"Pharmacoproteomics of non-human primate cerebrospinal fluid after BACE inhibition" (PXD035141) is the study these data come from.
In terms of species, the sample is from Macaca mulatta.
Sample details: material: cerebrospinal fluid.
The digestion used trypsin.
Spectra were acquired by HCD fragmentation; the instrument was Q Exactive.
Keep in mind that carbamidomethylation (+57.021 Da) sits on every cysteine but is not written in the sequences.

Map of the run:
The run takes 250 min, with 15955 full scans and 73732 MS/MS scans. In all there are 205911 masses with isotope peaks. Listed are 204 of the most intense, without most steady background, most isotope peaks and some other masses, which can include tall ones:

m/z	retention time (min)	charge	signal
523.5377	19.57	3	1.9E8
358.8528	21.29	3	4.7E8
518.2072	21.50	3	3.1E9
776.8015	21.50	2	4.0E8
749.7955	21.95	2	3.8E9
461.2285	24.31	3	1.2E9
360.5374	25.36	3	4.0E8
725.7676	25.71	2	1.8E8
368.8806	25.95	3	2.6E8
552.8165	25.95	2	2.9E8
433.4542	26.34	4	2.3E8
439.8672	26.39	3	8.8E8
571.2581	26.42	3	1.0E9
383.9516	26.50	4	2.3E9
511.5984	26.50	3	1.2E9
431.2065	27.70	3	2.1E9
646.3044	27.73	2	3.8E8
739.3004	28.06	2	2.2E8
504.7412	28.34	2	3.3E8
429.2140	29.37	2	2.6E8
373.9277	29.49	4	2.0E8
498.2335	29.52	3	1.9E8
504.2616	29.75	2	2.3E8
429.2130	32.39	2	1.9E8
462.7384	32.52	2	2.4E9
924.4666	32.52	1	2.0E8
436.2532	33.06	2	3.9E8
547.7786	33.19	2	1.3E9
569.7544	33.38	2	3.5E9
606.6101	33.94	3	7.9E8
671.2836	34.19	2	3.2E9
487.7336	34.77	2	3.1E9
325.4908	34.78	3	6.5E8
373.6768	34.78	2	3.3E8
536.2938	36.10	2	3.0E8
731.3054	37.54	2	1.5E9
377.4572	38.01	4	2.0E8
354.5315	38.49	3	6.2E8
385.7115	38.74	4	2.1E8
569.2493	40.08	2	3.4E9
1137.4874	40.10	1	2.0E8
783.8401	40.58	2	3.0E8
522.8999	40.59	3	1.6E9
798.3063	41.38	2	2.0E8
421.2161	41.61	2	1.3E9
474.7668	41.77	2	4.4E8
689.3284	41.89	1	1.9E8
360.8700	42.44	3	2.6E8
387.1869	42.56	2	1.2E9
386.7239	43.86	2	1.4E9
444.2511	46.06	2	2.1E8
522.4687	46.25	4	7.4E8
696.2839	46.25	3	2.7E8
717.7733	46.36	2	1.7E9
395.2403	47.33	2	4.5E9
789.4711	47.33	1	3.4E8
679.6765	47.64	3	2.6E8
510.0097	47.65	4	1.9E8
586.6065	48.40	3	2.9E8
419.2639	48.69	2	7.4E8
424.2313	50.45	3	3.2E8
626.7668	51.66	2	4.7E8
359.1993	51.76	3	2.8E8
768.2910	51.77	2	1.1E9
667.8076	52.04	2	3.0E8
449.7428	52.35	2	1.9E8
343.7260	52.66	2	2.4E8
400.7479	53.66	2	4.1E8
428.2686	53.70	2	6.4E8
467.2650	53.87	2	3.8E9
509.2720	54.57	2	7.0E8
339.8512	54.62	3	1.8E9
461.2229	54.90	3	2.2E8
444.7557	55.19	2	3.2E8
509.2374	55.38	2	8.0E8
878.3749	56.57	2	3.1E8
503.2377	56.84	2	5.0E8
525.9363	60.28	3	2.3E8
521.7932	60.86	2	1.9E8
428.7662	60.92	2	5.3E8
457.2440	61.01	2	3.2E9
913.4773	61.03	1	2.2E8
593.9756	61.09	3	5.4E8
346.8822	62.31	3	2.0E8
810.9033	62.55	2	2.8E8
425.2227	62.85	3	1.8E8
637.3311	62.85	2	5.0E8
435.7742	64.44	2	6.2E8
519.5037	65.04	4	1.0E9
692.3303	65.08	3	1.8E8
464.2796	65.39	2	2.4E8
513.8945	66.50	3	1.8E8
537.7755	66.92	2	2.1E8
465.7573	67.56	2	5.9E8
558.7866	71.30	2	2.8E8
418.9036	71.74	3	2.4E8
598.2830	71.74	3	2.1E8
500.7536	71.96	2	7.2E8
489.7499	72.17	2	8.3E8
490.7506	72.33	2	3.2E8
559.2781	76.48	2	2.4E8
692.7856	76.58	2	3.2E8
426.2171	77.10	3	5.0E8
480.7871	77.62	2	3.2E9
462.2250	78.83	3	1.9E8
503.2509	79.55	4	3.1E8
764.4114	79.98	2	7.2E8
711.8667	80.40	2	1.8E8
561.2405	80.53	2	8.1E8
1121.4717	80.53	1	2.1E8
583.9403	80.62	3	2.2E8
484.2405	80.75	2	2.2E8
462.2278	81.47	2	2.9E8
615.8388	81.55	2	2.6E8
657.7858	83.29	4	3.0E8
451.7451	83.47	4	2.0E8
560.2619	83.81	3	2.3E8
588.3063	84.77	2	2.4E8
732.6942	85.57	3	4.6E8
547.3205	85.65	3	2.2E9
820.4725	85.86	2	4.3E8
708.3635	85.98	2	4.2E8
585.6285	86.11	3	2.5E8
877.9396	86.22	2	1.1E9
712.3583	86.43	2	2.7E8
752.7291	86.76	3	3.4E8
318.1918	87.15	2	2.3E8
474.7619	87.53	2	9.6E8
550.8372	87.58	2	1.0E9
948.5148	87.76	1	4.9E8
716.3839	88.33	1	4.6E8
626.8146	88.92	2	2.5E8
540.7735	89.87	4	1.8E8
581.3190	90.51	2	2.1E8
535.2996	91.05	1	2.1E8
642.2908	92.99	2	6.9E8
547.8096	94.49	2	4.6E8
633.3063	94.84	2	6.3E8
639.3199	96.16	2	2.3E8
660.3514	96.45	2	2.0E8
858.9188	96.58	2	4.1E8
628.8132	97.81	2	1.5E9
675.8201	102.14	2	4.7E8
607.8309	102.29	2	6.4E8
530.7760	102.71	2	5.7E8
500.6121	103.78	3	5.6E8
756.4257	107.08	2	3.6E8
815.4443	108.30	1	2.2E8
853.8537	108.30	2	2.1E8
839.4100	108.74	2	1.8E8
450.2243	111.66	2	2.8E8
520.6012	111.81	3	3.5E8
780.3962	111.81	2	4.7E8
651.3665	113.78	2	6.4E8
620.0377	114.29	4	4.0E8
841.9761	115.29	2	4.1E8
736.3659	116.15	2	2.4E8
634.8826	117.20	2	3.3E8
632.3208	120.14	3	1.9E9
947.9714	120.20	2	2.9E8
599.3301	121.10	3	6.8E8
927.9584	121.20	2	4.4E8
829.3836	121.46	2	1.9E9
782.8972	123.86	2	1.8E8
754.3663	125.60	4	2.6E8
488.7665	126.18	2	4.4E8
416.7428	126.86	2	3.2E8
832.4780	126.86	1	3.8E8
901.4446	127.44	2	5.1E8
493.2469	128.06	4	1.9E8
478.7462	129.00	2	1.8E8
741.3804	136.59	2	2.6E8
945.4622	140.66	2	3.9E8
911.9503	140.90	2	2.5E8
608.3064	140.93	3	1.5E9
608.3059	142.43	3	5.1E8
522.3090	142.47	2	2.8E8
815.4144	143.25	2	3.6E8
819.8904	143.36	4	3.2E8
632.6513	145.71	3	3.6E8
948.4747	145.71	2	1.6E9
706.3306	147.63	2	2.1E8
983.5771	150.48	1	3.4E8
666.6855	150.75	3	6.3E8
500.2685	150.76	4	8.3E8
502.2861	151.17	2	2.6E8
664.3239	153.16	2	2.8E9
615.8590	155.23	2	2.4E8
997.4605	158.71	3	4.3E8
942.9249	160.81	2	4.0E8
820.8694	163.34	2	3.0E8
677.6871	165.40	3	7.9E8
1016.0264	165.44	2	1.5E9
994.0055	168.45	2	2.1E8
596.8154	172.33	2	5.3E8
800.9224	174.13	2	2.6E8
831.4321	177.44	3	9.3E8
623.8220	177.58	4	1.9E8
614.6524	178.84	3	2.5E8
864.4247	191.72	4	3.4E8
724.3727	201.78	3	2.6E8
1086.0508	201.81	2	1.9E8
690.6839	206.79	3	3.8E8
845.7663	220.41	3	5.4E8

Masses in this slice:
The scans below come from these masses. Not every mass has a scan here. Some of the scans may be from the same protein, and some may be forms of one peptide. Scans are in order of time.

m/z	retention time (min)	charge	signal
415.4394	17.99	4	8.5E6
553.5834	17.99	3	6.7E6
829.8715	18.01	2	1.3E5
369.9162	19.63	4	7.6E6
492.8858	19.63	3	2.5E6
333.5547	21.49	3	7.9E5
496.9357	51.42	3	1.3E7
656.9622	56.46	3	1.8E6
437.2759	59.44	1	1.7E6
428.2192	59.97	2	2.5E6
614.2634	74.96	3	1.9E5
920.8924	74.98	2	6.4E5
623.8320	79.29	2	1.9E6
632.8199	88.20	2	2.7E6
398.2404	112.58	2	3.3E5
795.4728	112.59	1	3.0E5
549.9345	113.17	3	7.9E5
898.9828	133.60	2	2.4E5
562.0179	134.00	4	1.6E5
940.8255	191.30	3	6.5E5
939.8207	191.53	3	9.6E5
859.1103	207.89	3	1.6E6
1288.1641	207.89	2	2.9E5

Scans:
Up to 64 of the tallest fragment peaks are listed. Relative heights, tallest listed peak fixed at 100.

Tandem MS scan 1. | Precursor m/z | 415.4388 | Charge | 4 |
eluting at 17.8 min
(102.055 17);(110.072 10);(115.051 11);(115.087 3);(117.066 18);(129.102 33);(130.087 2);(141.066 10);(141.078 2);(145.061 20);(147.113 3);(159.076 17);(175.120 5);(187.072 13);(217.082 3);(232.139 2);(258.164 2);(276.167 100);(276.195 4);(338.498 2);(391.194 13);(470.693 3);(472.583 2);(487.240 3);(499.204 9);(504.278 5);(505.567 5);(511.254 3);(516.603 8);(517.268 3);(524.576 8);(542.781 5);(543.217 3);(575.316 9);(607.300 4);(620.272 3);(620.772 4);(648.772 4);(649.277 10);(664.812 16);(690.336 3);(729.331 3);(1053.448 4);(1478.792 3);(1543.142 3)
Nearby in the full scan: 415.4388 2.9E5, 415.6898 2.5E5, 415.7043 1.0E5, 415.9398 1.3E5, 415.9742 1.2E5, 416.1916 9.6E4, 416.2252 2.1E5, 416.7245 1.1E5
Possible peptides:
1. SGGEDETRHDALDTR [99%]
What each peak is:
175.12	y1
276.17	y2
391.19	y3
504.28	y4
575.32	y5
690.34	y6
542.78	y9++
607.30	y10++
664.81	y11++
729.33	y12++
505.57	y13+++
524.58	y14+++
145.06	b2
117.07	a2
115.05	internal-GG
159.08	internal-GE-CO
187.07	internal-GE
217.08	internal-DT
102.06	E immonium
110.07	H immonium

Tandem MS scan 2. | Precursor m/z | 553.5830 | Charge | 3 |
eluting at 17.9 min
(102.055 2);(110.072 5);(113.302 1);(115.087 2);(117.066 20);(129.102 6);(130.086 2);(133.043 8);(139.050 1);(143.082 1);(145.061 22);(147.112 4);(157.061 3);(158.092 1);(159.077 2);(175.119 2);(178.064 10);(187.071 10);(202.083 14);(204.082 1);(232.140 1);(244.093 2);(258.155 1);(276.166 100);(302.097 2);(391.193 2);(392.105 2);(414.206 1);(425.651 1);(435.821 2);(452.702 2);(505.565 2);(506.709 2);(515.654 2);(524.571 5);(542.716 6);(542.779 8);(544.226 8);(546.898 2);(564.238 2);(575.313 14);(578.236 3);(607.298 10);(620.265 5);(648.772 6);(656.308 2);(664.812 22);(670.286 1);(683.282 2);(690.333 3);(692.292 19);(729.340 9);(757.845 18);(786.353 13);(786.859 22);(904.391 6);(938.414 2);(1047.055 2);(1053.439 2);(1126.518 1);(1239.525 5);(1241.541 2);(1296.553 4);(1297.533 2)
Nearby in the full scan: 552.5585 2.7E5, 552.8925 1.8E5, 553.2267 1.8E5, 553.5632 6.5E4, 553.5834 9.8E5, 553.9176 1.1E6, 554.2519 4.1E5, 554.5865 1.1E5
The same neutral mass as scan 1, at another charge and at about the same time. Shared peaks include scan 1's y5, y6, y9++, y10++, y11++, y12++, y13+++ and y14+++.
Possible peptides:
1. SGGEDETRHDALDTR [99%]
What each peak is:
175.12	y1
276.17	y2
391.19	y3
575.31	y5
690.33	y6
414.21	y7++
542.78	y9++
607.30	y10++
664.81	y11++
729.34	y12++
757.85	y13++
505.57	y13+++
786.35	y14++
524.57	y14+++
145.06	b2
202.08	b3
542.72	b10++
578.24	b11++
692.29	b13++
158.09	y1-NH3
258.16	y2-H2O
683.28	b13-H2O++
117.07	a2
159.08	internal-GE-CO
187.07	internal-GE
244.09	internal-GGE
302.10	internal-GED
102.06	E immonium
110.07	H immonium
786.86	y14++ M+1

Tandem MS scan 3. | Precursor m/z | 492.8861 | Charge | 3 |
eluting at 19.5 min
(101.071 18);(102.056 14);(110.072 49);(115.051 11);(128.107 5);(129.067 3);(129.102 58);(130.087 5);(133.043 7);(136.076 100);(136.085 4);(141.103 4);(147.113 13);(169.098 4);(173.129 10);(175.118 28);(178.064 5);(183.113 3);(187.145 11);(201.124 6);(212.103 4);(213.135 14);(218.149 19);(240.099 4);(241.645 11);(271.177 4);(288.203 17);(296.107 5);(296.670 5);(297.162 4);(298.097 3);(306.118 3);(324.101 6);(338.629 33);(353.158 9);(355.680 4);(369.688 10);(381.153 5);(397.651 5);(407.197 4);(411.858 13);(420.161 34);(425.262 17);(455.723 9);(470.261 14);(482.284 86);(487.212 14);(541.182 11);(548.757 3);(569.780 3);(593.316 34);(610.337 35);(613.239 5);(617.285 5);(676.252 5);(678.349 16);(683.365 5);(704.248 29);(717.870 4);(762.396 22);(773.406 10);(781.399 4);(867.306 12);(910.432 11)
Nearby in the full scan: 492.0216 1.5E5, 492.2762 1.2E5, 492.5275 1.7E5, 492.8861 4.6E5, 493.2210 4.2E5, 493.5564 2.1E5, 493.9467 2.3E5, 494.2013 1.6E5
Possible peptides:
1. GGEHCYYQGHIR [99%]
What each peak is:
175.12	y1
288.20	y2
425.26	y3
213.14	y3++
482.28	y4
241.65	y4++
610.34	y5
773.41	y6
548.76	y8++
617.29	y9++
411.86	y9+++
115.05	b2
381.15	b4
541.18	b5
704.25	b6
867.31	b7
271.18	y2-NH3
593.32	y5-NH3
297.16	y5-NH3++
353.16	a4
676.25	a6
487.21	p-NH3+++
296.11	internal-CY-CO
298.10	internal-HC
324.10	internal-CY
101.07	Q immonium
102.06	E immonium
110.07	H immonium
133.04	C(cam) immonium
136.08	Y immonium

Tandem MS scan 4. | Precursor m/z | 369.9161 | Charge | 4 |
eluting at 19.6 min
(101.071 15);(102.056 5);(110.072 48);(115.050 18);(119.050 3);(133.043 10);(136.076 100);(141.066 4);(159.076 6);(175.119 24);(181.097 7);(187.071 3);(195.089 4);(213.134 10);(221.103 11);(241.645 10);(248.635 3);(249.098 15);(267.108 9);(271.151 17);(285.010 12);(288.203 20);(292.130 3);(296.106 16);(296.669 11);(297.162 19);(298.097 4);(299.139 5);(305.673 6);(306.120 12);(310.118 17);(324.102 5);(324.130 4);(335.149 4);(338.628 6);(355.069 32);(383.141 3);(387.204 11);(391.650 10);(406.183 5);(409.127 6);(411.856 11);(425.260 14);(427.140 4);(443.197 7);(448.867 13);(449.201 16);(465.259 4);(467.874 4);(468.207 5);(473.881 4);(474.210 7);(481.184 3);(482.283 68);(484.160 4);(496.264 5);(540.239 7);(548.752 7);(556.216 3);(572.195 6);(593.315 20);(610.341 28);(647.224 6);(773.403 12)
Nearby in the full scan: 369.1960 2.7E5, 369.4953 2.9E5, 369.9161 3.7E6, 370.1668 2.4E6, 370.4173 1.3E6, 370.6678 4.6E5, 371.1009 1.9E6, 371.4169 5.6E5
Same neutral mass as scan 3, at another charge and at about the same time. The peaks in common include that scan's y3, y3++, y4, y4++, y5, y6, y8++ and y9+++.
Possible peptides:
1. GGEHCYYQGHIR [99%]
What each peak is:
175.12	y1
288.20	y2
425.26	y3
213.13	y3++
482.28	y4
241.65	y4++
610.34	y5
305.67	y5++
773.40	y6
387.20	y6++
548.75	y8++
411.86	y9+++
473.88	y11+++
115.05	b2
465.26	y4-NH3
593.32	y5-NH3
297.16	y5-NH3++
540.24	y8-NH3++
159.08	internal-GE-CO
187.07	internal-GE
195.09	internal-GH
249.10	internal-EH-H2O
267.11	internal-EH
292.13	internal-YQ
296.11	internal-CY-CO
298.10	internal-HC
306.12	internal-GEH-H2O
324.10	internal-CY
324.13	internal-GEH
409.13	internal-EHC-H2O
427.14	internal-EHC
484.16	internal-GEHC
101.07	Q immonium
102.06	E immonium
110.07	H immonium
133.04	C(cam) immonium
136.08	Y immonium

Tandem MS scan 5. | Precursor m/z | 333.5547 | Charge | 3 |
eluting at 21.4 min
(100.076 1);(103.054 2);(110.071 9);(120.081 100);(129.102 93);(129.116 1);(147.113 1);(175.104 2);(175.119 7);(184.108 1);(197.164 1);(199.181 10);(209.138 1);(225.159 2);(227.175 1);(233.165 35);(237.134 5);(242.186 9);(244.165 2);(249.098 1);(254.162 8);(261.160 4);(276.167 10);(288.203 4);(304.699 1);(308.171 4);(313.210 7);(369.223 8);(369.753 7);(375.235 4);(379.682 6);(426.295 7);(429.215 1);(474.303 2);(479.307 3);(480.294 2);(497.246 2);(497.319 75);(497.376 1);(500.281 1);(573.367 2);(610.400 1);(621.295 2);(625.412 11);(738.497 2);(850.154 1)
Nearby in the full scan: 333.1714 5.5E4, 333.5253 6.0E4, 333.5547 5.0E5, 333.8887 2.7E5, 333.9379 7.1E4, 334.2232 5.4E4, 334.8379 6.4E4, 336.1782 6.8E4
Possible peptides:
1. FILKPRPK [99%]
What each peak is:
147.11	y1
244.17	y2
497.32	y4
625.41	y5
313.21	y5++
738.50	y6
369.75	y6++
426.30	y7++
261.16	b2
129.10	y1-H2O
479.31	y4-H2O
480.29	y4-NH3
304.70	y5-NH3++
233.17	a2
199.18	internal-IL-CO
227.18	internal-IL
242.19	internal-LK
254.16	internal-PR
120.08	F immonium

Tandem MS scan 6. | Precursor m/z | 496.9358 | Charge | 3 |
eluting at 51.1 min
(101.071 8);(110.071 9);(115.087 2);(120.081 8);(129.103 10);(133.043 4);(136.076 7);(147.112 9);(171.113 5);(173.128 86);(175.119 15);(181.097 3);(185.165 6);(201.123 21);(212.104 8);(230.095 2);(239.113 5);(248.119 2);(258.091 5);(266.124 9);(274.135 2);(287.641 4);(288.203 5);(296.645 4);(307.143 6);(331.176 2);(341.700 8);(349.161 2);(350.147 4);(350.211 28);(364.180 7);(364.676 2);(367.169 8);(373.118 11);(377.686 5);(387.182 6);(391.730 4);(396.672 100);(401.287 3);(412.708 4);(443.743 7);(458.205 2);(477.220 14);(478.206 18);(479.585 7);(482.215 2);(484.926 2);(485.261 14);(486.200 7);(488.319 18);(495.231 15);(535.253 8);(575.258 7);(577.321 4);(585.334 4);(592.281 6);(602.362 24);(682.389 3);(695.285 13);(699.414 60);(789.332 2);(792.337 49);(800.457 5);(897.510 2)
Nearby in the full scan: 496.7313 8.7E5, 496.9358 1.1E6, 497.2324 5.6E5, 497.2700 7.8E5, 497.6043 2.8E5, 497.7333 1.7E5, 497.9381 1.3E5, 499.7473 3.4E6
Possible peptides:
1. QTHQPPTPNSLIR [75%]
What each peak is:
175.12	y1
288.20	y2
401.29	y3
488.32	y4
602.36	y5
699.41	y6
350.21	y6++
800.46	y7
897.51	y8
367.17	b3
495.23	b4
248.12	b4++
592.28	b5
296.65	b5++
585.33	y5-NH3
682.39	y6-NH3
341.70	y6-NH3++
391.73	y7-H2O++
212.10	b2-H2O
349.16	b3-H2O
350.15	b3-NH3
477.22	b4-H2O
478.21	b4-NH3
239.11	b4-H2O++
575.26	b5-NH3
287.64	b5-H2O++
387.18	b7-NH3++
101.07	a1
173.13	internal-SL-CO
201.12	internal-SL
266.12	internal-HQ
110.07	H immonium

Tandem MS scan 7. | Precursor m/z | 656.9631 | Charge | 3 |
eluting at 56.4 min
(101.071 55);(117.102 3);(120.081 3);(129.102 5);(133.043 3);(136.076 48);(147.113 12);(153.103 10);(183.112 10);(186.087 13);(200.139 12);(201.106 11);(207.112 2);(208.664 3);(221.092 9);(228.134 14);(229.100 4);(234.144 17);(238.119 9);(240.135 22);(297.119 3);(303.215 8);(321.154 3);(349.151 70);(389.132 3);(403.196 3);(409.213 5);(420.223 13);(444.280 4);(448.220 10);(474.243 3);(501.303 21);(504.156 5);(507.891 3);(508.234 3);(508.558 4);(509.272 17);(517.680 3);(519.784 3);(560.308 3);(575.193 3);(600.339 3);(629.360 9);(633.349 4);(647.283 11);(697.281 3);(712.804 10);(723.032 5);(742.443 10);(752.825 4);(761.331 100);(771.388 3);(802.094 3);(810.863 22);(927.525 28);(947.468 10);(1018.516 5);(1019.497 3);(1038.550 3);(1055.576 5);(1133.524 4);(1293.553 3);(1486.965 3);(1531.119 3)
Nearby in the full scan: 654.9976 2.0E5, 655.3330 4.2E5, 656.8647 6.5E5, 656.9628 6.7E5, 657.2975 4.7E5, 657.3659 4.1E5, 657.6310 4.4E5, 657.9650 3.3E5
Possible peptides:
1. YGQVPMCDAGEQCAVRK [99%]
What each peak is:
147.11	y1
303.22	y2
633.35	y5
947.47	y8
474.24	y8++
1018.52	y9
1133.52	y10
1293.55	y11
647.28	y11++
712.80	y12++
761.33	y13++
810.86	y14++
221.09	b2
349.15	b3
448.22	b4
129.10	y1-H2O
752.83	y13-NH3++
321.15	a3
420.22	a4
186.09	internal-GQ
200.14	internal-QV-CO
201.11	internal-PM-CO
228.13	internal-QV
229.10	internal-PM
389.13	internal-PMC
504.16	internal-PMCD
575.19	internal-PMCDA
101.07	Q immonium
133.04	C(cam) immonium
136.08	Y immonium

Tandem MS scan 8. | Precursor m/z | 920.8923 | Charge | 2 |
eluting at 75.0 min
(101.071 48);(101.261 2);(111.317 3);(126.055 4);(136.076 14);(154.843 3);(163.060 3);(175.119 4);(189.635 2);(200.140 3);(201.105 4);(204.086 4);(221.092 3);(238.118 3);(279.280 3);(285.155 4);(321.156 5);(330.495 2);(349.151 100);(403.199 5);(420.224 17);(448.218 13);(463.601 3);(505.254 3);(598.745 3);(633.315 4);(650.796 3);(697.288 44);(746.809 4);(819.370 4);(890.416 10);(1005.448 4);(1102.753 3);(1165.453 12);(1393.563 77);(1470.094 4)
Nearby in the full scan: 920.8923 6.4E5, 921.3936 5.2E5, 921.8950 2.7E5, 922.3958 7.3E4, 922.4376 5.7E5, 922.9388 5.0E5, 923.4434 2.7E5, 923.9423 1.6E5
Relative to scan 7, this peptide measures about 128.10 Da lighter. Recurring here: scan 7's b2, b3 and b4. Moved by the same mass: scan 7's y2 to 175.12 (y1 here), y5 to 505.25 (y4 here), y8 to 819.37 (y7 here), y9 to 890.42 (y8 here), y10 to 1005.45 (y9 here).
Possible peptides:
1. YGQVPMCDAGEQCAVR [99%]
What each peak is:
175.12	y1
505.25	y4
633.32	y5
819.37	y7
890.42	y8
1005.45	y9
1393.56	y12
697.29	y12++
746.81	y13++
221.09	b2
349.15	b3
448.22	b4
321.16	a3
420.22	a4
285.16	internal-GQV
101.07	Q immonium
136.08	Y immonium

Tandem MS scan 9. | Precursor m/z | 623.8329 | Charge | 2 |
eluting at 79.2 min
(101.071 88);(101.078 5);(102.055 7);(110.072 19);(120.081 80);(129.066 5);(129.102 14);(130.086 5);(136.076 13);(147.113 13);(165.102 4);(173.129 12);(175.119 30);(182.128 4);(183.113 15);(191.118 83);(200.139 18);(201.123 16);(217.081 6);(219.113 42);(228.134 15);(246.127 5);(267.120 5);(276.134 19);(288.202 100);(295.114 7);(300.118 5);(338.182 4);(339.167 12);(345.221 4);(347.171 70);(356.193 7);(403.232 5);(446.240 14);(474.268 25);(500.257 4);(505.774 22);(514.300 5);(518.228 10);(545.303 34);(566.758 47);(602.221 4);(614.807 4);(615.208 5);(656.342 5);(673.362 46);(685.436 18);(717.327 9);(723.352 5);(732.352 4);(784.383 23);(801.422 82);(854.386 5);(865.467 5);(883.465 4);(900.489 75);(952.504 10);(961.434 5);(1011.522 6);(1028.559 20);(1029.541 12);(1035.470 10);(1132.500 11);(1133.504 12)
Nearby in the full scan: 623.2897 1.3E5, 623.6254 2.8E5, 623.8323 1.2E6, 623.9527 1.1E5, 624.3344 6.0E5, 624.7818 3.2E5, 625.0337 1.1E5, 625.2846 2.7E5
Possible peptides:
1. AFQVQQAADLR [99%]
What each peak is:
175.12	y1
288.20	y2
403.23	y3
474.27	y4
545.30	y5
673.36	y6
801.42	y7
900.49	y8
1028.56	y9
219.11	b2
347.17	b3
446.24	b4
656.34	y6-NH3
883.47	y8-NH3
1011.52	y9-NH3
505.77	y9-H2O++
191.12	a2
200.14	internal-QV-CO
228.13	internal-QV
276.13	internal-FQ
356.19	internal-QVQ
101.07	Q immonium
120.08	F immonium

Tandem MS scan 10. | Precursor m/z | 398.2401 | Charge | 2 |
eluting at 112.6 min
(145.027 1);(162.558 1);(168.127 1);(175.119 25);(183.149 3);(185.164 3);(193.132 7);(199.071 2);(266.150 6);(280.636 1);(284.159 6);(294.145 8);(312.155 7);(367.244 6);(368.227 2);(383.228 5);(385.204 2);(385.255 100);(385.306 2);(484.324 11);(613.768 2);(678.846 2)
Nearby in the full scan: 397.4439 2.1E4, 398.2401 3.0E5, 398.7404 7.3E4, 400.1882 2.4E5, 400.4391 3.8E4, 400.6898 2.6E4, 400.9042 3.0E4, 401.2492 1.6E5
Possible peptides:
1. [Gln->pyro-Glu]-QSIVPLR [98%]
What each peak is:
175.12	y1
385.26	y3
484.32	y4
199.07	b2
312.16	b3
367.24	y3-H2O
368.23	y3-NH3
294.15	b3-H2O
284.16	a3

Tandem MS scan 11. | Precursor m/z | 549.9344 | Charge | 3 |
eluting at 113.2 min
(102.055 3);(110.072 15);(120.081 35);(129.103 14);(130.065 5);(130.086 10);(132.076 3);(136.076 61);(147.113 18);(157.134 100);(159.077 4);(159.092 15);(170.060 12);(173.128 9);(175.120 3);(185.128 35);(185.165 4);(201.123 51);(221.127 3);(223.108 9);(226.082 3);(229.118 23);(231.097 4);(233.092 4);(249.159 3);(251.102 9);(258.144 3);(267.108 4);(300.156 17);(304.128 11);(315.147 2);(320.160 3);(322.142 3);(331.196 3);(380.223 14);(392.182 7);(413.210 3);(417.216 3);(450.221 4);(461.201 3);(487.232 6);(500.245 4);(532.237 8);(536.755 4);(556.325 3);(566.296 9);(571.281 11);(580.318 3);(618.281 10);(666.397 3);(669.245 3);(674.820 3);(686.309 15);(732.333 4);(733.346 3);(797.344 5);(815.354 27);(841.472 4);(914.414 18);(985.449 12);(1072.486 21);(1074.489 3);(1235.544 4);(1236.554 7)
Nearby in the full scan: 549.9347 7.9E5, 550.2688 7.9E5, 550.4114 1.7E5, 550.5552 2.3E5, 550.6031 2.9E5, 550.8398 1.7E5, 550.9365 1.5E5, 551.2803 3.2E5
Possible peptides:
1. ALDIYSAVEDASHEK [99%]
What each peak is:
147.11	y1
413.21	y3
500.25	y4
571.28	y5
686.31	y6
815.35	y7
914.41	y8
985.45	y9
1072.49	y10
536.76	y10++
1235.54	y11
618.28	y11++
674.82	y12++
732.33	y13++
185.13	b2
300.16	b3
129.10	y1-H2O
130.09	y1-NH3
258.14	y2-H2O
797.34	y7-H2O
157.13	a2
159.08	internal-SA
201.12	internal-LD-CO
223.11	internal-YS-CO
229.12	internal-LD
233.09	internal-YS-H2O
251.10	internal-YS
267.11	internal-HE
392.18	internal-DIY
102.06	E immonium
110.07	H immonium
136.08	Y immonium

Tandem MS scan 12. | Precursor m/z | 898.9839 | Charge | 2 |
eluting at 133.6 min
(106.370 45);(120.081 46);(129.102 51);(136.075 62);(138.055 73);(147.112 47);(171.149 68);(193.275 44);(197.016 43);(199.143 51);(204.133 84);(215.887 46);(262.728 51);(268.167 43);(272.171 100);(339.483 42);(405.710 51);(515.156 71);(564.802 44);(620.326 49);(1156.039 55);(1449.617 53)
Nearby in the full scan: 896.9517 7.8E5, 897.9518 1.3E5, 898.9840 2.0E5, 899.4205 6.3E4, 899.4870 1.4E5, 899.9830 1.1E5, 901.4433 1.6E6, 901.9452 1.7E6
Possible peptides: unknown

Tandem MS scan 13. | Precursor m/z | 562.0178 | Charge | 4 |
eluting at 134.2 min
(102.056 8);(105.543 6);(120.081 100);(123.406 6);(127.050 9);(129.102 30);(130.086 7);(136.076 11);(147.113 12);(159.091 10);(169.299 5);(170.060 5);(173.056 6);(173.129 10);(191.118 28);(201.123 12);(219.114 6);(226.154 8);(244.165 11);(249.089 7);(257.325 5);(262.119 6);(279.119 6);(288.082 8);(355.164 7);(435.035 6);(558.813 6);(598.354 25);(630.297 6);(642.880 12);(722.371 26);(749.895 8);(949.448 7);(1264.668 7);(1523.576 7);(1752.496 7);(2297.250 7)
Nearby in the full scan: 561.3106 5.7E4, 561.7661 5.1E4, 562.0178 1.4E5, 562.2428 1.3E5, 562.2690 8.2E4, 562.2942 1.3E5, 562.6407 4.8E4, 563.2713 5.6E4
Possible peptides: no peptide assigned

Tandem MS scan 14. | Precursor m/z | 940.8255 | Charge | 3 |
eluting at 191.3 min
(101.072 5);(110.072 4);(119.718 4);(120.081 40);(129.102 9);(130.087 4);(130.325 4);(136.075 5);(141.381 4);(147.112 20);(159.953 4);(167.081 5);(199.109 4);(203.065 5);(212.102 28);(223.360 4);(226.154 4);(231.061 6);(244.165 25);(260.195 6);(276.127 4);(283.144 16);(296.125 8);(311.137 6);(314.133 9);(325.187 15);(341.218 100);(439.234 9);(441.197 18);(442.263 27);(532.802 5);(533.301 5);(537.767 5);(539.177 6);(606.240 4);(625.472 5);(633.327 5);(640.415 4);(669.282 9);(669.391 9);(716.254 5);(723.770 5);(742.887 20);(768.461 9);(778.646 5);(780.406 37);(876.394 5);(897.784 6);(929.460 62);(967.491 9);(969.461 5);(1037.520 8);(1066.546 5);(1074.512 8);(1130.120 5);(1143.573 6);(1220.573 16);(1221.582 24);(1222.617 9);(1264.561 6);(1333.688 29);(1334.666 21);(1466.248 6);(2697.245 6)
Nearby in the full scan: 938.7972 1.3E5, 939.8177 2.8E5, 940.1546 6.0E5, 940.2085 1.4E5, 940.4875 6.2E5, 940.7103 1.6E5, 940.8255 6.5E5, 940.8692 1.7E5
Possible peptides:
1. SRLFEFPLDDLPSEFQQVNITPPK isolated at M+3 [90%]
What each peak is:
147.11	y1
244.17	y2
341.22	y3
442.26	y4
669.39	y6
768.46	y7
742.89	y13++
633.33	b5
780.41	b6
439.23	b7++
1220.57	b10
1333.69	b11
129.10	y1-H2O
130.09	y1-NH3
226.15	y2-H2O
1222.62	y21-NH3++
199.11	internal-TP
203.07	internal-DD-CO
231.06	internal-DD
296.13	internal-PSE-H2O
314.13	internal-PSE
441.20	internal-PLDD
101.07	Q immonium
120.08	F immonium
1221.58	b10 M+1

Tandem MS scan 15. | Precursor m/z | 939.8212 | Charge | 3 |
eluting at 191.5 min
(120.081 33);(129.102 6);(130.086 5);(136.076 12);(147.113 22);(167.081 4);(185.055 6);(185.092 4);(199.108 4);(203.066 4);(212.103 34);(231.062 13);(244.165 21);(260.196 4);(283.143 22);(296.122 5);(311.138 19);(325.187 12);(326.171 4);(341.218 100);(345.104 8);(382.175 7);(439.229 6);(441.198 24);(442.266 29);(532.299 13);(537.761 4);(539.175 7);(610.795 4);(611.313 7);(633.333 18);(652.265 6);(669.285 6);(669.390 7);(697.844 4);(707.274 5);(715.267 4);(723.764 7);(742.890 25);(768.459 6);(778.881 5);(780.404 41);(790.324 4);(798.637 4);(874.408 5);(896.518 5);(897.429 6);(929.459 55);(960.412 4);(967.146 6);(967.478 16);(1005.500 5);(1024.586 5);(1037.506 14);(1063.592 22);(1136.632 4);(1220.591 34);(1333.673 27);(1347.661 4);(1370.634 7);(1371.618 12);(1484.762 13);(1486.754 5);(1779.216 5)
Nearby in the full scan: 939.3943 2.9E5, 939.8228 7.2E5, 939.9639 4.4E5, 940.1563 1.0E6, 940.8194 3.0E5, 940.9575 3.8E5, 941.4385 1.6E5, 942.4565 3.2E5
Possible peptides:
1. SRLFEFPLDDLPSEFQQVNITPPK [99%]
What each peak is:
147.11	y1
244.17	y2
341.22	y3
442.27	y4
669.39	y6
768.46	y7
896.52	y8
1024.59	y9
1484.76	y13
742.89	y13++
633.33	b5
780.40	b6
439.23	b7++
1220.59	b10
610.80	b10++
1333.67	b11
897.43	b15++
129.10	y1-H2O
130.09	y1-NH3
167.08	internal-PS-H2O
185.09	internal-PS
199.11	internal-TP
203.07	internal-DD-CO
231.06	internal-DD
326.17	internal-PLD
441.20	internal-PLDD
120.08	F immonium

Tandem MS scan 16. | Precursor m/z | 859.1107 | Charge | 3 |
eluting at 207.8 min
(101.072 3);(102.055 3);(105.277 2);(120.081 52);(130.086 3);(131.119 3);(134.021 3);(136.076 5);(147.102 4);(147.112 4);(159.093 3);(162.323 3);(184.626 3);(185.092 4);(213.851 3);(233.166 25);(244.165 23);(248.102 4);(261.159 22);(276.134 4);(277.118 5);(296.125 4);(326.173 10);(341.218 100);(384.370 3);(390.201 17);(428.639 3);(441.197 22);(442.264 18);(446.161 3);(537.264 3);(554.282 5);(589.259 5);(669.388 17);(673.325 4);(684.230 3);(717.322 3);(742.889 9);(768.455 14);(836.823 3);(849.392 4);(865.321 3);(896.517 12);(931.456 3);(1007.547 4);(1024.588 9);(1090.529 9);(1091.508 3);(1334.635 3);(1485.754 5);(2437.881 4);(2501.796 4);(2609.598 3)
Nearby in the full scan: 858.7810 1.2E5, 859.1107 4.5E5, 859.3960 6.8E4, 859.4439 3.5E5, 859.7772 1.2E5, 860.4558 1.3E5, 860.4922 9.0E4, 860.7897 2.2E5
Possible peptides:
1. LFEFPLDDLPSEFQQVNITPPK isolated at M+1 [99%]
What each peak is:
147.11	y1
244.17	y2
341.22	y3
442.26	y4
669.39	y6
768.46	y7
896.52	y8
742.89	y13++
261.16	b2
390.20	b3
537.26	b4
1090.53	b9
130.09	y1-NH3
1007.55	y9-NH3
233.17	a2
185.09	internal-PS
276.13	internal-FQ
277.12	internal-FE
326.17	internal-PLD
441.20	internal-PLDD
554.28	internal-PLDDL
589.26	internal-PSEFQ
717.32	internal-PSEFQQ
101.07	Q immonium
102.06	E immonium
120.08	F immonium

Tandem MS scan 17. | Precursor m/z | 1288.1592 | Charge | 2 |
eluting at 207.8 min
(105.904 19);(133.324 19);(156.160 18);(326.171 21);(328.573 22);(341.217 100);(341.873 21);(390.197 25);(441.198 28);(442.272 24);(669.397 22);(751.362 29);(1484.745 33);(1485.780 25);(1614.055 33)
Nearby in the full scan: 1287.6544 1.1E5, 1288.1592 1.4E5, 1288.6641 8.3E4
Possible peptides:
1. LFEFPLDDLPSEFQQVNITPPK isolated at M+1 [60%]
What each peak is:
341.22	y3
442.27	y4
669.40	y6
1484.75	y13
390.20	b3
326.17	internal-PLD
441.20	internal-PLDD

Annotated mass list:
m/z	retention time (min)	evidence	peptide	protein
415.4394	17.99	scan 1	SGGEDETRHDALDTR	ADAM22
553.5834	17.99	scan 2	SGGEDETRHDALDTR	ADAM22
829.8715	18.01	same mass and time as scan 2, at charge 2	SGGEDETRHDALDTR	ADAM22
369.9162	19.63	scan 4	GGEHCYYQGHIR	ADAM22
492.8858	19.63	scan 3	GGEHCYYQGHIR	ADAM22
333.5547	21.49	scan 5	FILKPRPK	ADAM22
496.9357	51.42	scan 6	QTHQPPTPNSLIR (uncertain)	-
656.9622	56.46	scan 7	YGQVPMCDAGEQCAVRK	Cocaine- and amphetamine-regulated transcript protein (A0A8J8XAQ1)
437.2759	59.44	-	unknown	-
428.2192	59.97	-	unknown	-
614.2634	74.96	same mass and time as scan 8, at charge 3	YGQVPMCDAGEQCAVR	Cocaine- and amphetamine-regulated transcript protein (A0A8J8XAQ1)
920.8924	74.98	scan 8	YGQVPMCDAGEQCAVR	Cocaine- and amphetamine-regulated transcript protein (A0A8J8XAQ1)
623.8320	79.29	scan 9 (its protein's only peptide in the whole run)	AFQVQQAADLR	BMP1 (rests on one peptide)
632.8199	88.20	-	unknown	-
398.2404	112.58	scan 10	[Gln->pyro-Glu]-QSIVPLR	ADAM22
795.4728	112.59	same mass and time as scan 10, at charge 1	[Gln->pyro-Glu]-QSIVPLR	ADAM22
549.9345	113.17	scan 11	ALDIYSAVEDASHEK	Cocaine- and amphetamine-regulated transcript protein (A0A8J8XAQ1)
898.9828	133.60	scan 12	unknown	-
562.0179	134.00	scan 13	unknown	-
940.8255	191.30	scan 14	SRLFEFPLDDLPSEFQQVNITPPK isolated at M+3	ADAM22
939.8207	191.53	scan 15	SRLFEFPLDDLPSEFQQVNITPPK	ADAM22
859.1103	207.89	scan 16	LFEFPLDDLPSEFQQVNITPPK isolated at M+1	ADAM22
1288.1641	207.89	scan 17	LFEFPLDDLPSEFQQVNITPPK isolated at M+1 (uncertain)	ADAM22, if the peptide is right

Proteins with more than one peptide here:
- Scans 1, 2, 3, 4, 5, 10, 14, 15 and 16: 6 peptides of ADAM metallopeptidase domain 22 (ADAM22, F7GSM9). These scans cover residues 48-54, 59-73, 131-142 and 190-221 of its 972 residues. Scan 17 may belong here too.
- Scans 7, 8 and 11: 3 peptides of Cocaine- and amphetamine-regulated transcript protein (EGK_16566, A0A8J8XAQ1). These scans cover residues 37-51 and 76-92 of its 116 residues.